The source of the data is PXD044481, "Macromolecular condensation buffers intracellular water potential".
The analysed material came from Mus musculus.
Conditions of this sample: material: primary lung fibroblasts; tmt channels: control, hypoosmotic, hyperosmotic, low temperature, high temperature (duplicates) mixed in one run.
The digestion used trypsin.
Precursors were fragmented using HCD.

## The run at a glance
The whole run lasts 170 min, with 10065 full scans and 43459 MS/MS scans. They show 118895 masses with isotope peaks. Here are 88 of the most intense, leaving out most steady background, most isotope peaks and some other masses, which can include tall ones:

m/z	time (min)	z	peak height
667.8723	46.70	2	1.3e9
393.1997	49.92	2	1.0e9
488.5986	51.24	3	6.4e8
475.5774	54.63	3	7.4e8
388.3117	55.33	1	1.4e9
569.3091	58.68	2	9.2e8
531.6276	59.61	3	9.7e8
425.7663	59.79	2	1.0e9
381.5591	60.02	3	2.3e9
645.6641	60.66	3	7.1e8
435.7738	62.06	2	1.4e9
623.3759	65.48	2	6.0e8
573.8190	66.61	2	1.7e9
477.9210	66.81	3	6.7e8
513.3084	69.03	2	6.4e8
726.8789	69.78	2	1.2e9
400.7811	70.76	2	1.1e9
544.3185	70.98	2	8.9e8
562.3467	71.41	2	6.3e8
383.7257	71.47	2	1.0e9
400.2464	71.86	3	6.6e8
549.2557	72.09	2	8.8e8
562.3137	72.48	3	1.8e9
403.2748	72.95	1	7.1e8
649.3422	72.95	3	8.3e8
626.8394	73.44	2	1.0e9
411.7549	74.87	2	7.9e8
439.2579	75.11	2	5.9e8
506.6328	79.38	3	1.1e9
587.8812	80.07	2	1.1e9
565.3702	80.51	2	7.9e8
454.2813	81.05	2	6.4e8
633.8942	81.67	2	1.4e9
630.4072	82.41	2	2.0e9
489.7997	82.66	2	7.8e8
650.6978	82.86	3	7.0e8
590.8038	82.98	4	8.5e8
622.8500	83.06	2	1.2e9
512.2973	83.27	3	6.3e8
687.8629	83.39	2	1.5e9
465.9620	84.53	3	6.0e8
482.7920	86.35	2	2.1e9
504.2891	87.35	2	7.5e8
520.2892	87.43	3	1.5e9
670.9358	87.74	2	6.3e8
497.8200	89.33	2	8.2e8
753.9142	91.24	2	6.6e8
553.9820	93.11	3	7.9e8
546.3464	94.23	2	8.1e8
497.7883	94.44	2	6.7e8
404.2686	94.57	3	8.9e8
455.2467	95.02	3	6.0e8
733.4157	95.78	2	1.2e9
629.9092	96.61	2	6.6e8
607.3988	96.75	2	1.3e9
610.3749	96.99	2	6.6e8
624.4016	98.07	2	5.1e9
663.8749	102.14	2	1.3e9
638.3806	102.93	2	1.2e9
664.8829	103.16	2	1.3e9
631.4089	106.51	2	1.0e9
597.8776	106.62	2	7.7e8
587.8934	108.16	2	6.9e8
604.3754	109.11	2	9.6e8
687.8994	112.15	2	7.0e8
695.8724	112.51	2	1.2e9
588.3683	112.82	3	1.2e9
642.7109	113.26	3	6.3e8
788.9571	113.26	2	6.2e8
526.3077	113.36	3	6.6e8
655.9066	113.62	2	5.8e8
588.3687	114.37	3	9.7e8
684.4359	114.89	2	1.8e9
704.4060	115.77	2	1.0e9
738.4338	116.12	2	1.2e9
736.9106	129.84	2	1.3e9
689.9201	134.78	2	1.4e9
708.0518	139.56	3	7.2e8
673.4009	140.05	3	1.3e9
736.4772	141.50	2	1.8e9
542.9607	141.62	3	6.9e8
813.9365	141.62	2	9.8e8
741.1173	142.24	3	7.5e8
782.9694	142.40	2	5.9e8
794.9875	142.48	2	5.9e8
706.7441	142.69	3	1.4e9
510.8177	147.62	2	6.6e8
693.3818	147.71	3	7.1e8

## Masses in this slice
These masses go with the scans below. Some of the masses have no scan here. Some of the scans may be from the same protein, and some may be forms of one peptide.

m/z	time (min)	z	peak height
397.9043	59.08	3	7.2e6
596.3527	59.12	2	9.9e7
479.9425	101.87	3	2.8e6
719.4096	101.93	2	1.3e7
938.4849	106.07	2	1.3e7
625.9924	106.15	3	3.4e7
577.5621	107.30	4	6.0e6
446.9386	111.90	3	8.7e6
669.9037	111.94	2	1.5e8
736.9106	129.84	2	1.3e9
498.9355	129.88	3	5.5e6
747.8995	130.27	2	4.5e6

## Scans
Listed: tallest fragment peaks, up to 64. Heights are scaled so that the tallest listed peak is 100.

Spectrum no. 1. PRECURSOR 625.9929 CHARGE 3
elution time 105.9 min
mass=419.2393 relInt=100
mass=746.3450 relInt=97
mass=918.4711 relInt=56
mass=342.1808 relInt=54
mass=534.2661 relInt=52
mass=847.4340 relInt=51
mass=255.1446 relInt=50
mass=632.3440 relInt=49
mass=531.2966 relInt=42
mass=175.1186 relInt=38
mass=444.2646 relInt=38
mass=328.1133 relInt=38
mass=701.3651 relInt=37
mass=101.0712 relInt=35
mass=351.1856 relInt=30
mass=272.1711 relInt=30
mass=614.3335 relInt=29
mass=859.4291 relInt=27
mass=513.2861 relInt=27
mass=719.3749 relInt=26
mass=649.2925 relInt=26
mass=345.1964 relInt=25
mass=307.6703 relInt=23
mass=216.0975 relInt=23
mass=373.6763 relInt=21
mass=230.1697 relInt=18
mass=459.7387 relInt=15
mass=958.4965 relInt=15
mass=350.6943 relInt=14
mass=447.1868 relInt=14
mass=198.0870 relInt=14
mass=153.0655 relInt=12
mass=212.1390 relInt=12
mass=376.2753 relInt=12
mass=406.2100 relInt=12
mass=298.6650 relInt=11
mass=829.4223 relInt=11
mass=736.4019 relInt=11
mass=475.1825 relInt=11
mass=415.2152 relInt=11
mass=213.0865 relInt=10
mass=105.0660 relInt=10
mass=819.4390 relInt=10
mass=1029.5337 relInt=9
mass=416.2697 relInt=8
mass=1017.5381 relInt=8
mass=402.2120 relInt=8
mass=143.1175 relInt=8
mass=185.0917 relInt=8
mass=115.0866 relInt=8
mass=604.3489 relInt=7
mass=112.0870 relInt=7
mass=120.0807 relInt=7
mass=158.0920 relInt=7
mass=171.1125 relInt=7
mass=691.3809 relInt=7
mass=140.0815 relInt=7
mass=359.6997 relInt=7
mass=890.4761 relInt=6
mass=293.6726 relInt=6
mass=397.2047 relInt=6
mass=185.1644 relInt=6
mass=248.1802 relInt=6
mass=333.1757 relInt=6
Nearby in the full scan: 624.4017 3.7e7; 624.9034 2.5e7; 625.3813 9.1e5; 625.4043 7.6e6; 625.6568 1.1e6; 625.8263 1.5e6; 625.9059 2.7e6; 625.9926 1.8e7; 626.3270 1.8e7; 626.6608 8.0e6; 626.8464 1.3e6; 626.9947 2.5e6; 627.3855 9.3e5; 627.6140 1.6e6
Peak assignments: 175.12 is y1 +R | 272.17 is y2 +P | 419.24 is y3 +F | 534.27 is y4 +D | 649.29 is y5 +D | 746.35 is y6 +P | 373.68 is y6(2+) | 859.43 is y7 +L | 958.50 is y8 +V | 1029.53 is y9 +A | 345.20 is b1 +(tmt)-D | 444.26 is b2 +V | 531.30 is b3 +S | 632.34 is b4 +T | 719.37 is b5 +S | 847.43 is b6 +Q | 918.47 is b7 +A | 1017.54 is b8 +V | 158.09 is y1-NH3 | 255.14 is y2-NH3 | 402.21 is y3-NH3 | 513.29 is b3-H2O | 614.33 is b4-H2O | 701.37 is b5-H2O | 829.42 is b6-H2O | 416.27 is a2 | 604.35 is a4 | 691.38 is a5 | 819.44 is a6 | 890.48 is a7 | 143.12 is AV-CO internal | 171.11 is AV internal | 185.09 is PD-CO internal | 198.09 is SQ-H2O internal | 213.09 is PD internal | 216.10 is SQ internal | 328.11 is PDD internal | 475.18 is PDDF internal | 101.07 is immonium Q | 112.09 is immonium R-NH3 | 120.08 is immonium F | 230.17 is whole tag
Proposed sequence: (tmt)-DVSTSQAVLPDDFPR
Probability correct: 99%
From: Insulin-like growth factor 2 (Igf2, P09535)

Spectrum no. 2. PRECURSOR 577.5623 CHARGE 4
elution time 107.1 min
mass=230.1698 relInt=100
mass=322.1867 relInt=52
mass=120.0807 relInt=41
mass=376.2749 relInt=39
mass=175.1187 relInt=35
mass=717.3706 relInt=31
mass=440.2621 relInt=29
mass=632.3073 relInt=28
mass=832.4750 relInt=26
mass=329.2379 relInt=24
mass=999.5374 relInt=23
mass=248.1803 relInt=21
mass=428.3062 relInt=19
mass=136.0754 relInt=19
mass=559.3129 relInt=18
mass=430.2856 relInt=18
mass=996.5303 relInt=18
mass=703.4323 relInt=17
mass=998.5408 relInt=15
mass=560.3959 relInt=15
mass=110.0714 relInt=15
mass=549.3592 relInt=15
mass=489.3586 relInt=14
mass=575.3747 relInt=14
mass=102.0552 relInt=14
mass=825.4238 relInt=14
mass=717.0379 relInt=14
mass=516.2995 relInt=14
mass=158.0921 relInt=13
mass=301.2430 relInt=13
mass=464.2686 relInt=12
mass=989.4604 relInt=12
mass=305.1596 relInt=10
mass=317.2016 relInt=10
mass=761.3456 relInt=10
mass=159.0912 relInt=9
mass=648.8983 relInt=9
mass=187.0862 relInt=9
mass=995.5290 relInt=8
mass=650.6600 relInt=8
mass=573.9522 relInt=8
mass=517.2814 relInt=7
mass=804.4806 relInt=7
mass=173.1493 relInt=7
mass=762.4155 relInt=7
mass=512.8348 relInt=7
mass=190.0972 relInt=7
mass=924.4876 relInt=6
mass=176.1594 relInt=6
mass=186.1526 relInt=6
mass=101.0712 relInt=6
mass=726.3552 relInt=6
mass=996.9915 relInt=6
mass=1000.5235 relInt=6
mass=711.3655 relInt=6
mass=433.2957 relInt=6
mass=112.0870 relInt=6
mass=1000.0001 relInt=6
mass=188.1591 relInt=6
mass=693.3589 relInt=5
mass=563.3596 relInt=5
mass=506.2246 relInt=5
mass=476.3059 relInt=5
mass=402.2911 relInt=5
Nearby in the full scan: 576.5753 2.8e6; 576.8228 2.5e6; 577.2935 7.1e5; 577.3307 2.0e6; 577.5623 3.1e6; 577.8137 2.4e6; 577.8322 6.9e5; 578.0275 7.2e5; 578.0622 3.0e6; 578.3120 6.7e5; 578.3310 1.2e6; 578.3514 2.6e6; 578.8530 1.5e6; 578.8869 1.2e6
Peak assignments: 376.27 is y1 +K(tmt) | 489.36 is y2 +L | 560.40 is y3 +A | 648.90 is y7(2+) | 516.30 is y9(3+) +LD(na) | 559.31 is y10(3+) +E | 517.28 is b3 +(tmt)-GTE | 632.31 is b4 +D | 761.35 is b5 +E | 102.06 is immonium E | 136.08 is immonium Y | 230.17 is whole tag
Proposed sequence: (tmt)-GTEDELDK(tmt)YSEALK(tmt) with a sodium ion in place of a proton (+21.982 Da); the site is not settled
Probability correct: 90%
From: Tropomyosin alpha-1 chain (Tpm1, P58771) (or a close relative)

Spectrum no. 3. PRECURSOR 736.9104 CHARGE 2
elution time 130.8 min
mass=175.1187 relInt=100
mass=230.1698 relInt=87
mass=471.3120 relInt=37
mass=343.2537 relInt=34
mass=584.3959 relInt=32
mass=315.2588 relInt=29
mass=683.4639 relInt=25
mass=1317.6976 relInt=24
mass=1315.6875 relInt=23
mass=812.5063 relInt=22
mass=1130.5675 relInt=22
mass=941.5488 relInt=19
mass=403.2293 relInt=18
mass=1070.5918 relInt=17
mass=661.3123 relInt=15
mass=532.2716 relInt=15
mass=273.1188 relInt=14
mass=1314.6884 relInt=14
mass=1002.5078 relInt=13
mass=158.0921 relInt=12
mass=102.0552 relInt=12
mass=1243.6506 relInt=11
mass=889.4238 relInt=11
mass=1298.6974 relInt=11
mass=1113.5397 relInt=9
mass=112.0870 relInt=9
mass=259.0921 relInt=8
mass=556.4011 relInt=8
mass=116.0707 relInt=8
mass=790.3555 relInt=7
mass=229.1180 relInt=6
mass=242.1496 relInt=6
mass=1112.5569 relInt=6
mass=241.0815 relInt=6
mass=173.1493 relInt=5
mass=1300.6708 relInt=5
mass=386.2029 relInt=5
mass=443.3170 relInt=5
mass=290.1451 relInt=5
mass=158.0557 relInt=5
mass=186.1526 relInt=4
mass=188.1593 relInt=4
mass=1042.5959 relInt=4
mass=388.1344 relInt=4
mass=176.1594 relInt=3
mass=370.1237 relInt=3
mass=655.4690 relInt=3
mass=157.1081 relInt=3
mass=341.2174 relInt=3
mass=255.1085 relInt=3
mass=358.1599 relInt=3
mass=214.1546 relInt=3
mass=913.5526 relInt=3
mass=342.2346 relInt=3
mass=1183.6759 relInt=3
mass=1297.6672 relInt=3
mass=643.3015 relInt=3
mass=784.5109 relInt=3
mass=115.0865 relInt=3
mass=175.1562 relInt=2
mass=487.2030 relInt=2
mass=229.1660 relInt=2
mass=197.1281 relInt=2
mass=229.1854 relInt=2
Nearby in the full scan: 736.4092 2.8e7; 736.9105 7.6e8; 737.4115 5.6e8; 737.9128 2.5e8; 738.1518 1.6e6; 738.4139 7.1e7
Peak assignments: 175.12 is y1 +R | 290.15 is y2 +D | 403.23 is y3 +L | 532.27 is y4 +E | 661.31 is y5 +E | 790.36 is y6 +E | 889.42 is y7 +V | 1002.51 is y8 +L | 1130.57 is y9 +Q | 343.25 is b1 +(tmt)-I | 471.31 is b2 +Q | 584.40 is b3 +L | 683.46 is b4 +V | 812.51 is b5 +E | 941.55 is b6 +E | 1070.59 is b7 +E | 1183.68 is b8 +L | 1298.70 is b9 +D | 157.11 is y1-H2O | 158.09 is y1-NH3 | 273.12 is y2-NH3 | 386.20 is y3-NH3 | 643.30 is y5-H2O | 1112.56 is y9-H2O | 1113.54 is y9-NH3 | 315.26 is a1 | 443.32 is a2 | 556.40 is a3 | 655.47 is a4 | 784.51 is a5 | 913.55 is a6 | 1042.60 is a7 | 214.15 is QL-CO internal | 229.12 is VE internal | 241.08 is EE-H2O internal | 242.15 is QL internal | 259.09 is EE internal | 341.22 is QLV internal | 358.16 is VEE internal | 370.12 is EEE-H2O internal | 388.13 is EEE internal | 487.20 is VEEE internal | 102.06 is immonium E | 112.09 is immonium R-NH3 | 230.17 is whole tag
Proposed sequence: (tmt)-IQLVEEELDR
Probability correct: 99%
From: Tropomyosin alpha-1 chain (Tpm1, P58771) (or a close relative)

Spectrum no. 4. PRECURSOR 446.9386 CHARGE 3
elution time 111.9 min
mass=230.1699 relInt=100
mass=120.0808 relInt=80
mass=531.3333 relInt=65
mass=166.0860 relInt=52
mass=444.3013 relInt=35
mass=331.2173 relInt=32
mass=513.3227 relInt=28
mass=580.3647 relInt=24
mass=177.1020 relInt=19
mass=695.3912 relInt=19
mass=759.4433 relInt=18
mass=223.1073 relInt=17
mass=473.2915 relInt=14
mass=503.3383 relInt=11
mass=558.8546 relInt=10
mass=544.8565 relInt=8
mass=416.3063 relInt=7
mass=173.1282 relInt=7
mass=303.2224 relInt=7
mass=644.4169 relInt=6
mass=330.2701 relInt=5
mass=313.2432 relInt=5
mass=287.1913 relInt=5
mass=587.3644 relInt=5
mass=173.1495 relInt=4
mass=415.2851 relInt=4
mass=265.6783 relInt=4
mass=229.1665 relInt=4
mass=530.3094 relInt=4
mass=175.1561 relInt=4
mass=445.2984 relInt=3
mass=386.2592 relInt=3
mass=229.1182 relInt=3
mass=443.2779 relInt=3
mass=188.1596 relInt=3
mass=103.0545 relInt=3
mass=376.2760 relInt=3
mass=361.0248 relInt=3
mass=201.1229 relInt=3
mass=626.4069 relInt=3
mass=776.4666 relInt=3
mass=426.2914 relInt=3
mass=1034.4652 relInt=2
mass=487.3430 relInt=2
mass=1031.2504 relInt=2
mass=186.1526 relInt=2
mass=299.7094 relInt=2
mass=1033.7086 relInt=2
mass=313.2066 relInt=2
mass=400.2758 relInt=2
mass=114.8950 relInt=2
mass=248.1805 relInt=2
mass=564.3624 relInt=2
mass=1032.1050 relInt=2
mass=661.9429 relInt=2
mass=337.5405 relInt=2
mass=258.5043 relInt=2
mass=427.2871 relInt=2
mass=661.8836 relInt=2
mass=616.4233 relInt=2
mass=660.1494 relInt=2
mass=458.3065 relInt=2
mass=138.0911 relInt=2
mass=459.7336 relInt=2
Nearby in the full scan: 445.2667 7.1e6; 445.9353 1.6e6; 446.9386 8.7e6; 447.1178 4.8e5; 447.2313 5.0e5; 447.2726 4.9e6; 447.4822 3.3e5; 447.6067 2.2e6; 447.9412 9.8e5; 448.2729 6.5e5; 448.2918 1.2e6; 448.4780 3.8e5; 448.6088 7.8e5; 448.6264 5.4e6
Peak assignments: 166.09 is y1 +F | 223.11 is y2 +G | 580.36 is y3 +K(tmt) | 695.39 is y4 +D | 331.22 is b1 +(tmt)-T | 444.30 is b2 +L | 531.33 is b3 +S | 644.42 is b4 +I | 759.44 is b5 +D | 558.85 is b6(2+) +K(tmt) | 587.36 is b7(2+) +G | 426.29 is b2-H2O | 513.32 is b3-H2O | 626.41 is b4-H2O | 303.22 is a1 | 416.31 is a2 | 503.34 is a3 | 616.42 is a4 | 173.13 is LS-CO internal | 201.12 is LS internal | 229.12 is ID internal | 415.29 is K(tmt)G internal | 445.30 is DK(tmt)-CO internal | 473.29 is DK(tmt) internal | 530.31 is DK(tmt)G internal | 120.08 is immonium F | 230.17 is whole tag
Proposed sequence: (tmt)-TLSIDK(tmt)GF
Probability correct: 99%
From: ATP-dependent 6-phosphofructokinase, liver type (Pfkl, P12382)

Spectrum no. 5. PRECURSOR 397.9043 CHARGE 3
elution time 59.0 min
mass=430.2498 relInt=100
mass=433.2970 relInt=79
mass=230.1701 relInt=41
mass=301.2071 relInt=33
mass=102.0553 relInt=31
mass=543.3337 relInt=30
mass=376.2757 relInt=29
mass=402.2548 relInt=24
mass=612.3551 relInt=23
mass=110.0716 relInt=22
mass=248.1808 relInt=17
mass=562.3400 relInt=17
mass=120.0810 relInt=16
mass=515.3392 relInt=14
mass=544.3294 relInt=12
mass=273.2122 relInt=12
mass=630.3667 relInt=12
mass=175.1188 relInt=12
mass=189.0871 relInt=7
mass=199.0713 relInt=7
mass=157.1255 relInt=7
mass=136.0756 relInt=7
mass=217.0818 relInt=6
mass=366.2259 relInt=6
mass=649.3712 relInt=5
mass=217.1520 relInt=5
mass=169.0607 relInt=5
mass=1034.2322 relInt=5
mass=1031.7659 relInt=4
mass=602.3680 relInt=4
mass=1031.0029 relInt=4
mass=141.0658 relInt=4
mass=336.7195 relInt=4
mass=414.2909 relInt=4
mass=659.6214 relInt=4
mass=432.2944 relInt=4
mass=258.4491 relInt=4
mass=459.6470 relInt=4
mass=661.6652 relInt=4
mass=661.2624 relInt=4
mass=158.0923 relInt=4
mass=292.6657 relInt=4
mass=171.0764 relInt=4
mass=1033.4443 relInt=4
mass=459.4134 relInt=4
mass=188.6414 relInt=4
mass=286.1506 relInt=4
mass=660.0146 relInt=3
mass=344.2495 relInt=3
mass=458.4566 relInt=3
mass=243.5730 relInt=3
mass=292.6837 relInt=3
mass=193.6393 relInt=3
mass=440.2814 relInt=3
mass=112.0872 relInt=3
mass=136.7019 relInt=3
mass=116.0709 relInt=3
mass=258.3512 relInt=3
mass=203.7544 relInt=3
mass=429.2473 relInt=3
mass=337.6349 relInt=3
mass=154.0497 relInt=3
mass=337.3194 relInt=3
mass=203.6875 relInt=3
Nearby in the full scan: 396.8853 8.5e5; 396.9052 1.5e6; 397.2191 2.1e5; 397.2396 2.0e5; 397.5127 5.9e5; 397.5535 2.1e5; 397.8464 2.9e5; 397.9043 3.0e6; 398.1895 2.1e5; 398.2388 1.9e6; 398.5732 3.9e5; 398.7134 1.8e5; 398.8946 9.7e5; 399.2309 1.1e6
Peak assignments: 376.28 is y1 +K(tmt) | 188.64 is y1(2+) | 433.30 is y2 +G | 217.15 is y2(2+) | 562.34 is y3 +E | 649.37 is y4 +S | 301.21 is b1 +(tmt)-A | 430.25 is b2 +E | 543.33 is b3 +L | 630.37 is b4 +S | 544.33 is y3-H2O | 612.36 is b4-H2O | 273.21 is a1 | 402.25 is a2 | 515.34 is a3 | 602.37 is a4 | 189.09 is SE-CO internal | 199.07 is SE-H2O internal | 217.08 is SE internal | 102.06 is immonium E | 230.17 is whole tag
Proposed sequence: (tmt)-AELSEGK(tmt)
Probability correct: 98%
From: Tropomyosin alpha-1 chain (Tpm1, P58771)

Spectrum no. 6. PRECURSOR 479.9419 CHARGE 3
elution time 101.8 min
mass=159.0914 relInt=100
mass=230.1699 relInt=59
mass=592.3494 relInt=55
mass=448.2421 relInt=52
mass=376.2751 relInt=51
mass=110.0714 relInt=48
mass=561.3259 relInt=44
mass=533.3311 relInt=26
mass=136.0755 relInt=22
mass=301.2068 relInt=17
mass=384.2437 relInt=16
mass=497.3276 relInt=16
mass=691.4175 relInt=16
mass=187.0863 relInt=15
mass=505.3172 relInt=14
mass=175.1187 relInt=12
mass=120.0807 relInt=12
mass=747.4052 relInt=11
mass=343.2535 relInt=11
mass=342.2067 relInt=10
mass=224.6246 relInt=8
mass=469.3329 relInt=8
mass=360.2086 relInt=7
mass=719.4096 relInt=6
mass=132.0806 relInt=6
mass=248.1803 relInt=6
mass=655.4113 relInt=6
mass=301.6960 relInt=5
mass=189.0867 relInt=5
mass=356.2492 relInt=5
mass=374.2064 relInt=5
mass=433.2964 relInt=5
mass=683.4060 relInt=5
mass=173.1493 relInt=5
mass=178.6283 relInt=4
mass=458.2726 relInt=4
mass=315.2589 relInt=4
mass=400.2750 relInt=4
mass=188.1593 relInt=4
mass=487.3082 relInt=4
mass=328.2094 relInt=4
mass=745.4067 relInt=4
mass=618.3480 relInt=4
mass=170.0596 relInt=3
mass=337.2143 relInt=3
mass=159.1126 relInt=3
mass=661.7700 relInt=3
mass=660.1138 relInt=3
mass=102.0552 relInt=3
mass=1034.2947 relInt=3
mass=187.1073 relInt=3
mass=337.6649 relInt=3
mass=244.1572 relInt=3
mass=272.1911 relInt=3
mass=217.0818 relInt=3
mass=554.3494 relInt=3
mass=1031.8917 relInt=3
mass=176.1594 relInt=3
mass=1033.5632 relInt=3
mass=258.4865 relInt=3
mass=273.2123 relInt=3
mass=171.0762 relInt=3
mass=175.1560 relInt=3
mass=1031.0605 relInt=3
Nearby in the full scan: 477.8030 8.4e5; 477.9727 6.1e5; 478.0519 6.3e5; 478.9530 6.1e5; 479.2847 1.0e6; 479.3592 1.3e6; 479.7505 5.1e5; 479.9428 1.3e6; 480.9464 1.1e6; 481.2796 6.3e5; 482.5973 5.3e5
Peak assignments: 376.28 is y1 +K(tmt) | 505.32 is y2 +E | 592.35 is y3 +S | 691.42 is y4 +V | 301.21 is b1 +(tmt)-A | 448.24 is b2 +M(ox) | 561.33 is b3 +L | 747.41 is b4 +W | 487.31 is y2-H2O | 244.16 is y2-H2O(2+) | 384.24 is b2-CH4SO | 497.33 is b3-CH4SO | 683.41 is b4-CH4SO | 273.21 is a1 | 533.33 is a3 | 719.41 is prec(2+) | 159.11 is VS-CO internal | 187.11 is VS internal | 189.09 is SE-CO internal | 217.08 is SE internal | 102.06 is immonium E | 159.09 is immonium W | 230.17 is whole tag
Proposed sequence: (tmt)-AM(ox)LWVSEK(tmt)
Probability correct: 99%
From: ATP-dependent 6-phosphofructokinase, liver type (Pfkl, P12382)

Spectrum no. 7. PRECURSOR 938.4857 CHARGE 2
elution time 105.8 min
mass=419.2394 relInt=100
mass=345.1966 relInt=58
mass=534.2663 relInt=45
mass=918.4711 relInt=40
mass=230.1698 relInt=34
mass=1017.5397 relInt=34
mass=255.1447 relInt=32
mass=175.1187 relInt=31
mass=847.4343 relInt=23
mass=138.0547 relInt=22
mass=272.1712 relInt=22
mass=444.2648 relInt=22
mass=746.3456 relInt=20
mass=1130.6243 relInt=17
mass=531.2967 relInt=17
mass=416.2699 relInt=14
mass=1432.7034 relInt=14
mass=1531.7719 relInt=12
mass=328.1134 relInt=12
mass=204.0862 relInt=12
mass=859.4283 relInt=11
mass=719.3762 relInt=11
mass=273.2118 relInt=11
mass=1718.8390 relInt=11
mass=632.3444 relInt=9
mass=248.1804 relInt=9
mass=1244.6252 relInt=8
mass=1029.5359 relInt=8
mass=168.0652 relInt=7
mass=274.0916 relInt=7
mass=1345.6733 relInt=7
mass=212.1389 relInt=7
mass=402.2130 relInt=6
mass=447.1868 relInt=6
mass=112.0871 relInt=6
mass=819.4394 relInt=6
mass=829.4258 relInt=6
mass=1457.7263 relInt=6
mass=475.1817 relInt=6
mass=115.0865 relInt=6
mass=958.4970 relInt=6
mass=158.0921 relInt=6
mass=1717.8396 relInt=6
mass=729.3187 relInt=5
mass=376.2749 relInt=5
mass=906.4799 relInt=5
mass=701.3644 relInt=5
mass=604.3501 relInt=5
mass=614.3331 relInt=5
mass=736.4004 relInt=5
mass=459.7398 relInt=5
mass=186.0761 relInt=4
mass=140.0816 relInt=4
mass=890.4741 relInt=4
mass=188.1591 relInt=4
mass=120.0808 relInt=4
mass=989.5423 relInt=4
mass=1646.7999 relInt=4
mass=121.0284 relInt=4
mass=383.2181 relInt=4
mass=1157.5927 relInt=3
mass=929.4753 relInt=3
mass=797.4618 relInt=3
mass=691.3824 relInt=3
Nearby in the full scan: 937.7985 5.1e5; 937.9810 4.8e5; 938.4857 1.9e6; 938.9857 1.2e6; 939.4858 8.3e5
Same neutral mass as scan 1, at another charge and at about the same time. Shared peaks include scan 1's y1, y2, y3, y4, y6, y7, y8 and y9.
Peak assignments: 175.12 is y1 +R | 272.17 is y2 +P | 419.24 is y3 +F | 534.27 is y4 +D | 746.35 is y6 +PD | 859.43 is y7 +L | 958.50 is y8 +V | 1029.54 is y9 +A | 1157.59 is y10 +Q | 1244.63 is y11 +S | 1345.67 is y12 +T | 1432.70 is y13 +S | 1531.77 is y14 +V | 345.20 is b1 +(tmt)-D | 444.26 is b2 +V | 531.30 is b3 +S | 632.34 is b4 +T | 719.38 is b5 +S | 847.43 is b6 +Q | 918.47 is b7 +A | 1017.54 is b8 +V | 1130.62 is b9 +L | 1457.73 is b12 +PDD | 158.09 is y1-NH3 | 255.14 is y2-NH3 | 402.21 is y3-NH3 | 729.32 is y6-NH3 | 614.33 is b4-H2O | 701.36 is b5-H2O | 829.43 is b6-H2O | 416.27 is a2 | 604.35 is a4 | 691.38 is a5 | 819.44 is a6 | 890.47 is a7 | 989.54 is a8 | 929.48 is prec-H2O(2+) | 328.11 is PDD internal | 475.18 is PDDF internal | 112.09 is immonium R-NH3 | 120.08 is immonium F | 230.17 is whole tag
Proposed sequence: (tmt)-DVSTSQAVLPDDFPR
Probability correct: 99%
From: Insulin-like growth factor 2 (Igf2, P09535)

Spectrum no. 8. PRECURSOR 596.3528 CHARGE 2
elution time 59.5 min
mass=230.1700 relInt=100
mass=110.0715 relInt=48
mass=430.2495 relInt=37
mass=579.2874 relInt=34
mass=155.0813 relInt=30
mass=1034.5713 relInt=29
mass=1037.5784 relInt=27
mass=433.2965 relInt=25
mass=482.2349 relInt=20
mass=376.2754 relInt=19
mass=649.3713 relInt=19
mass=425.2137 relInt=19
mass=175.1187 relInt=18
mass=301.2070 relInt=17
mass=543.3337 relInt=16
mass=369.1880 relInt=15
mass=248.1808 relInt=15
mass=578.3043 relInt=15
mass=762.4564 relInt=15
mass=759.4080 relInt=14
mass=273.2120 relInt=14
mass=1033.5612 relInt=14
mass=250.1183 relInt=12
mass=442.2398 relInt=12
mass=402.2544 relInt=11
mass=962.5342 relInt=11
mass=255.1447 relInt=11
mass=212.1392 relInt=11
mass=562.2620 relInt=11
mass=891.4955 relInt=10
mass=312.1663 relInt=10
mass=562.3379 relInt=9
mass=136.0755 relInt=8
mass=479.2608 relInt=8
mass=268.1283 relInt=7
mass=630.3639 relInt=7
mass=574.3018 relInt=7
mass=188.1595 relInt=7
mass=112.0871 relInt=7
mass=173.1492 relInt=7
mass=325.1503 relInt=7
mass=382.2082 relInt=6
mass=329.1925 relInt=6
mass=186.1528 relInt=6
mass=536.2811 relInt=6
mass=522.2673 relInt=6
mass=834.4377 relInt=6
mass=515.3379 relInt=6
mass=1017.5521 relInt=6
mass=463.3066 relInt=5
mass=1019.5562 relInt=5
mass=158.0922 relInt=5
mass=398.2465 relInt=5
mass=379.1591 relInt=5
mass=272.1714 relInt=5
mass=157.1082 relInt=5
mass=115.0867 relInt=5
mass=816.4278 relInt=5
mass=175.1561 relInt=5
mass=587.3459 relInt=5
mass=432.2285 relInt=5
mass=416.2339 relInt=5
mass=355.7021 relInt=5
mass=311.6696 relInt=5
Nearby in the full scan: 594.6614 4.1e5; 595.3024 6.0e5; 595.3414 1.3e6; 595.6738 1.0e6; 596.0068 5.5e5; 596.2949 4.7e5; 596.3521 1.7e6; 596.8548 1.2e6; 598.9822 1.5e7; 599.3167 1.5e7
The same neutral mass as scan 5, at another charge. Recurring here: scan 5's b1, b2, b3, b4, y1, y2, y3 and y4.
Peak assignments: 376.28 is y1 +K(tmt) | 433.30 is y2 +G | 562.34 is y3 +E | 649.37 is y4 +S | 762.46 is y5 +L | 891.50 is y6 +E | 301.21 is b1 +(tmt)-A | 430.25 is b2 +E | 543.33 is b3 +L | 630.36 is b4 +S | 759.41 is b5 +E | 816.43 is b6 +G | 273.21 is a1 | 402.25 is a2 | 515.34 is a3 | 587.35 is prec-H2O(2+) | 230.17 is whole tag
Proposed sequence: (tmt)-AELSEGK(tmt)
Probability correct: 99%
From: Tropomyosin alpha-1 chain (Tpm1, P58771)

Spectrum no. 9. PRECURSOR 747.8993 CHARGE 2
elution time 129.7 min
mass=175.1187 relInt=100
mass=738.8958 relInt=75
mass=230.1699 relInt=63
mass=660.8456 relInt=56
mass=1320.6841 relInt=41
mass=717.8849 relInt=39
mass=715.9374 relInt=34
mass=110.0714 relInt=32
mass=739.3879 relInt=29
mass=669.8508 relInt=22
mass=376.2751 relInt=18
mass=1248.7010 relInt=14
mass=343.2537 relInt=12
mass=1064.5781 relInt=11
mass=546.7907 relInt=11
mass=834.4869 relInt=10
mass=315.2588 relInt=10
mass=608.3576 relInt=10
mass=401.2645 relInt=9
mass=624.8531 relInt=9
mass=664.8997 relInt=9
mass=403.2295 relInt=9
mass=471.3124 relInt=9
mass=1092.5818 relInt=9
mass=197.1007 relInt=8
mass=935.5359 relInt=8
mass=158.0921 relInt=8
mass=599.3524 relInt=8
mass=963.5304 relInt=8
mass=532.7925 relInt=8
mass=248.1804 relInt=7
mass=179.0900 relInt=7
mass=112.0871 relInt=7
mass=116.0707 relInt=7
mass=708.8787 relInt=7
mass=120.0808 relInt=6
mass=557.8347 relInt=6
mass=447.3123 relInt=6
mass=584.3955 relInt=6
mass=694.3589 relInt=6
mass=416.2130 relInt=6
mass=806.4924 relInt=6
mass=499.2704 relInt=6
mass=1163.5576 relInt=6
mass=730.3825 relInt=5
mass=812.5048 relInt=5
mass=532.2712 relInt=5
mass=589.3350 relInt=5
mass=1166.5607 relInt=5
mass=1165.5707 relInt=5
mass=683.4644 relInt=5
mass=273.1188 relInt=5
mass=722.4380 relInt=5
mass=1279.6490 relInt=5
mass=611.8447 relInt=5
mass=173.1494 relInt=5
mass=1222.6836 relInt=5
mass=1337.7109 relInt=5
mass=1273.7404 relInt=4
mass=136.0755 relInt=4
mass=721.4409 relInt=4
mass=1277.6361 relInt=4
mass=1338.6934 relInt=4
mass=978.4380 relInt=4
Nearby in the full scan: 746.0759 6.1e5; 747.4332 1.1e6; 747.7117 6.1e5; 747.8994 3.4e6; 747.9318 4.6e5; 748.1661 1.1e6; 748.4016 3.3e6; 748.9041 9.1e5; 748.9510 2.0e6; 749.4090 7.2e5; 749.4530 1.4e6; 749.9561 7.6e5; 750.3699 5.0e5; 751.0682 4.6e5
Relative to scan 3, the neutral mass is about 21.98 Da heavier. The peaks in common include that scan's b1, b2, b3, b4, y1, y3 and y4. Shifted by that mass: that scan's b5 to 834.49, b6 to 963.53, b7 to 1092.58, b9 to 1320.68.
Peak assignments: 175.12 is y1 +R | 403.23 is y3 +LD | 532.27 is y4 +E | 343.25 is b1 +(tmt)-I | 471.31 is b2 +Q | 584.40 is b3 +L | 683.46 is b4 +V | 834.49 is b5 +E(na) | 963.53 is b6 +E | 1092.58 is b7 +E | 1320.68 is b9 +LD | 158.09 is y1-NH3 | 273.12 is y2-NH3 | 315.26 is a1 | 806.49 is a5 | 935.54 is a6 | 1064.58 is a7 | 738.90 is prec-H2O(2+) | 739.39 is prec-NH3(2+) | 112.09 is immonium R-NH3 | 230.17 is whole tag
Proposed sequence: (tmt)-IQLVEEELDR with a sodium ion in place of a proton (+21.982 Da) (unlocalised)
Probability correct: 90%
From: Tropomyosin alpha-1 chain (Tpm1, P58771) (or a close relative)

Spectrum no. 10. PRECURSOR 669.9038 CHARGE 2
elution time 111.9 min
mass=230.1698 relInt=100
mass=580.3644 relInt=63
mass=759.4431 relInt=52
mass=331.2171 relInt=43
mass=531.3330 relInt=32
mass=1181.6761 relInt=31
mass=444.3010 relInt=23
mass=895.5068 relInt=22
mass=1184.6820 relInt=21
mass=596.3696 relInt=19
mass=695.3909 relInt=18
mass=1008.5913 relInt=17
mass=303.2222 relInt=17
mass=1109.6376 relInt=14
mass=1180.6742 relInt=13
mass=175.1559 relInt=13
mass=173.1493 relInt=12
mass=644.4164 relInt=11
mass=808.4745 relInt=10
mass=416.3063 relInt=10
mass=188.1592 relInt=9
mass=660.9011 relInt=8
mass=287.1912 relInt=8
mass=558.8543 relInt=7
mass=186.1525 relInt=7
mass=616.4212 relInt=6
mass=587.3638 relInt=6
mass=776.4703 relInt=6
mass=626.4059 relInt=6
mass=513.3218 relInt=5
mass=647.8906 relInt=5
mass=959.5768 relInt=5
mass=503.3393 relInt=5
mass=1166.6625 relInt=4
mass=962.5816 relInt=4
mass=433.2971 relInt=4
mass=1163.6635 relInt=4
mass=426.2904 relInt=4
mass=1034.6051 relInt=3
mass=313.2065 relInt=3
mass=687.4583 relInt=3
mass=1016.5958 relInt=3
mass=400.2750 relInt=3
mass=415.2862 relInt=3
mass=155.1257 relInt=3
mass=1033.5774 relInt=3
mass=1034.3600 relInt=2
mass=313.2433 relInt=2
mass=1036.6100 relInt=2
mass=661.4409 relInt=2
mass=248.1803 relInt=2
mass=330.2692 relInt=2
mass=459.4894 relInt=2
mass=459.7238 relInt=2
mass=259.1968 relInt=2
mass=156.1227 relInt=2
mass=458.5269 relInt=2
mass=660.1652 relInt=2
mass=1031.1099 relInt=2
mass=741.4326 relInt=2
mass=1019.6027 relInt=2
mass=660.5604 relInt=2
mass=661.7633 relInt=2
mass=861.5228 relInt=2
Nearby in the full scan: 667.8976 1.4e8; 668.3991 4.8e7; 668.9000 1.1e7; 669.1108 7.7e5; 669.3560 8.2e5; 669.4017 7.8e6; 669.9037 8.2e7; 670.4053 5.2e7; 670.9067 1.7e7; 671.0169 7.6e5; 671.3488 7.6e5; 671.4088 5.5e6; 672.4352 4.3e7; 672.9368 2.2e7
The same neutral mass as scan 4, at another charge and at about the same time. Recurring here: that scan's b2, b3, b4, b5, b6(2+), b7(2+), y3 and y4.
Peak assignments: 580.36 is y3 +K(tmt)GF | 695.39 is y4 +D | 808.47 is y5 +I | 895.51 is y6 +S | 1008.59 is y7 +L | 331.22 is b1 +(tmt)-T | 444.30 is b2 +L | 531.33 is b3 +S | 644.42 is b4 +I | 759.44 is b5 +D | 558.85 is b6(2+) +K(tmt) | 587.36 is b7(2+) +G | 426.29 is b2-H2O | 513.32 is b3-H2O | 626.41 is b4-H2O | 741.43 is b5-H2O | 303.22 is a1 | 416.31 is a2 | 503.34 is a3 | 616.42 is a4 | 660.90 is prec-H2O(2+) | 415.29 is K(tmt)G internal | 230.17 is whole tag
Proposed sequence: (tmt)-TLSIDK(tmt)GF
Probability correct: 99%
From: ATP-dependent 6-phosphofructokinase, liver type (Pfkl, P12382)

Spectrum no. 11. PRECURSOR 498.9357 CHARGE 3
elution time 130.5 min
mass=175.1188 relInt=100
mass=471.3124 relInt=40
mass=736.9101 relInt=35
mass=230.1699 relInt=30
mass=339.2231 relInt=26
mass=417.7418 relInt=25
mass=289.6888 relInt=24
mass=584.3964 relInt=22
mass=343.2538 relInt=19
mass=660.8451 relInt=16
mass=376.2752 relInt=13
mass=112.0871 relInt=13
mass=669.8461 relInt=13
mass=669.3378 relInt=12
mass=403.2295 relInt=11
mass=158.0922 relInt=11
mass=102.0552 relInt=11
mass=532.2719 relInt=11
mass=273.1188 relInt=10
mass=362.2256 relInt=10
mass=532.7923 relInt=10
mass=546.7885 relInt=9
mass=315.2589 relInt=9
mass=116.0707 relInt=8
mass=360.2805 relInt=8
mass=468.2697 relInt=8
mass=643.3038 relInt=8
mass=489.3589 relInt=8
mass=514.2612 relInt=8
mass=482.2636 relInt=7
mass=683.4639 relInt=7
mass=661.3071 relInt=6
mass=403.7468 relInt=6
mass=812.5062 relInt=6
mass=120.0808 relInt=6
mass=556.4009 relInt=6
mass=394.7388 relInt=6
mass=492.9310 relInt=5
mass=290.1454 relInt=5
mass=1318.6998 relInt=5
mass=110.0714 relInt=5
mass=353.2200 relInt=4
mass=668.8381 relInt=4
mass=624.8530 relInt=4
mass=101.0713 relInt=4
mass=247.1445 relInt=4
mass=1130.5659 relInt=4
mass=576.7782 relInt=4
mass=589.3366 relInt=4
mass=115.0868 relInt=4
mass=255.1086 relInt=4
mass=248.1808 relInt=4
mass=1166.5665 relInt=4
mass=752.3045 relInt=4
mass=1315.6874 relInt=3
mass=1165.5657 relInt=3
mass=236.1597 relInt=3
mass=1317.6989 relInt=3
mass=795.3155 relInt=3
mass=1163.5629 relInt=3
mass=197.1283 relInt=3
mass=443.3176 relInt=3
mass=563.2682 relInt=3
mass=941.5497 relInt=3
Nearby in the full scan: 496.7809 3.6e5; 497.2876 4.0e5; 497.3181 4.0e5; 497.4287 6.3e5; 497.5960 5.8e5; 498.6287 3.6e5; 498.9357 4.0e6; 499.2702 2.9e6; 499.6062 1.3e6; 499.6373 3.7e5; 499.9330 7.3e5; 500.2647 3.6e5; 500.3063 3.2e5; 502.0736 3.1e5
Same neutral mass as scan 9, in a different charge state. Shared peaks include that scan's b1, b2, b3, b4, y1, y3 and y4.
Peak assignments: 175.12 is y1 +R | 290.15 is y2 +D | 403.23 is y3 +L | 532.27 is y4 +E | 576.78 is y9(2+) | 343.25 is b1 +(tmt)-I | 471.31 is b2 +Q | 584.40 is b3 +L | 683.46 is b4 +V | 158.09 is y1-NH3 | 273.12 is y2-NH3 | 514.26 is y4-H2O | 643.30 is y5-H2O | 795.32 is y6-NH3 | 315.26 is a1 | 443.32 is a2 | 556.40 is a3 | 492.93 is prec-H2O(3+) | 101.07 is immonium Q | 102.06 is immonium E | 112.09 is immonium R-NH3 | 230.17 is whole tag
Proposed sequence: (tmt)-IQLVEEELDR and a sodium ion in place of a proton (+21.982 Da), position not fixed by the fragments
Probability correct: 90%
From: Tropomyosin alpha-1 chain (Tpm1, P58771) (or a close relative)

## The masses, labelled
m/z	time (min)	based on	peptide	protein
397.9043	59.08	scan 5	(tmt)-AELSEGK(tmt)	Tpm1
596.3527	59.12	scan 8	(tmt)-AELSEGK(tmt)	Tpm1
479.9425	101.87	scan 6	(tmt)-AM(ox)LWVSEK(tmt)	Pfkl
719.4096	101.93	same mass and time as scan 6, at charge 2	(tmt)-AM(ox)LWVSEK(tmt)	Pfkl
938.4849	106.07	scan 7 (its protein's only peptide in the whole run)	(tmt)-DVSTSQAVLPDDFPR	Igf2 (rests on one peptide)
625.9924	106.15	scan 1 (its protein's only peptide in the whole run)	(tmt)-DVSTSQAVLPDDFPR	Igf2 (rests on one peptide)
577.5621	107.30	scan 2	(tmt)-GTEDELDK(tmt)YSEALK(tmt) with a sodium ion in place of a proton (+21.982 Da) (unlocalised)	Tpm1 (or a close relative)
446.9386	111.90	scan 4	(tmt)-TLSIDK(tmt)GF	Pfkl
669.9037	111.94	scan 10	(tmt)-TLSIDK(tmt)GF	Pfkl
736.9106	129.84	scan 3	(tmt)-IQLVEEELDR	Tpm1 (or a close relative)
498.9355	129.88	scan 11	(tmt)-IQLVEEELDR with a sodium ion in place of a proton (+21.982 Da) (unlocalised)	Tpm1 (or a close relative)
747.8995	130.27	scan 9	(tmt)-IQLVEEELDR and a sodium ion in place of a proton (+21.982 Da), position not fixed by the fragments	Tpm1 (or a close relative)

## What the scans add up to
- Scans 2, 3, 5, 8, 9 and 11: 3 peptides of Tropomyosin alpha-1 chain (Tpm1, P58771). These scans cover residues 52-65, 92-101 and 183-189 of its 284 residues. 2 of the peptides could also come from a close relative.
- Scans 4, 6 and 10: 2 peptides of ATP-dependent 6-phosphofructokinase, liver type (Pfkl, P12382). These scans cover residues 682-689 and 773-780 of its 780 residues.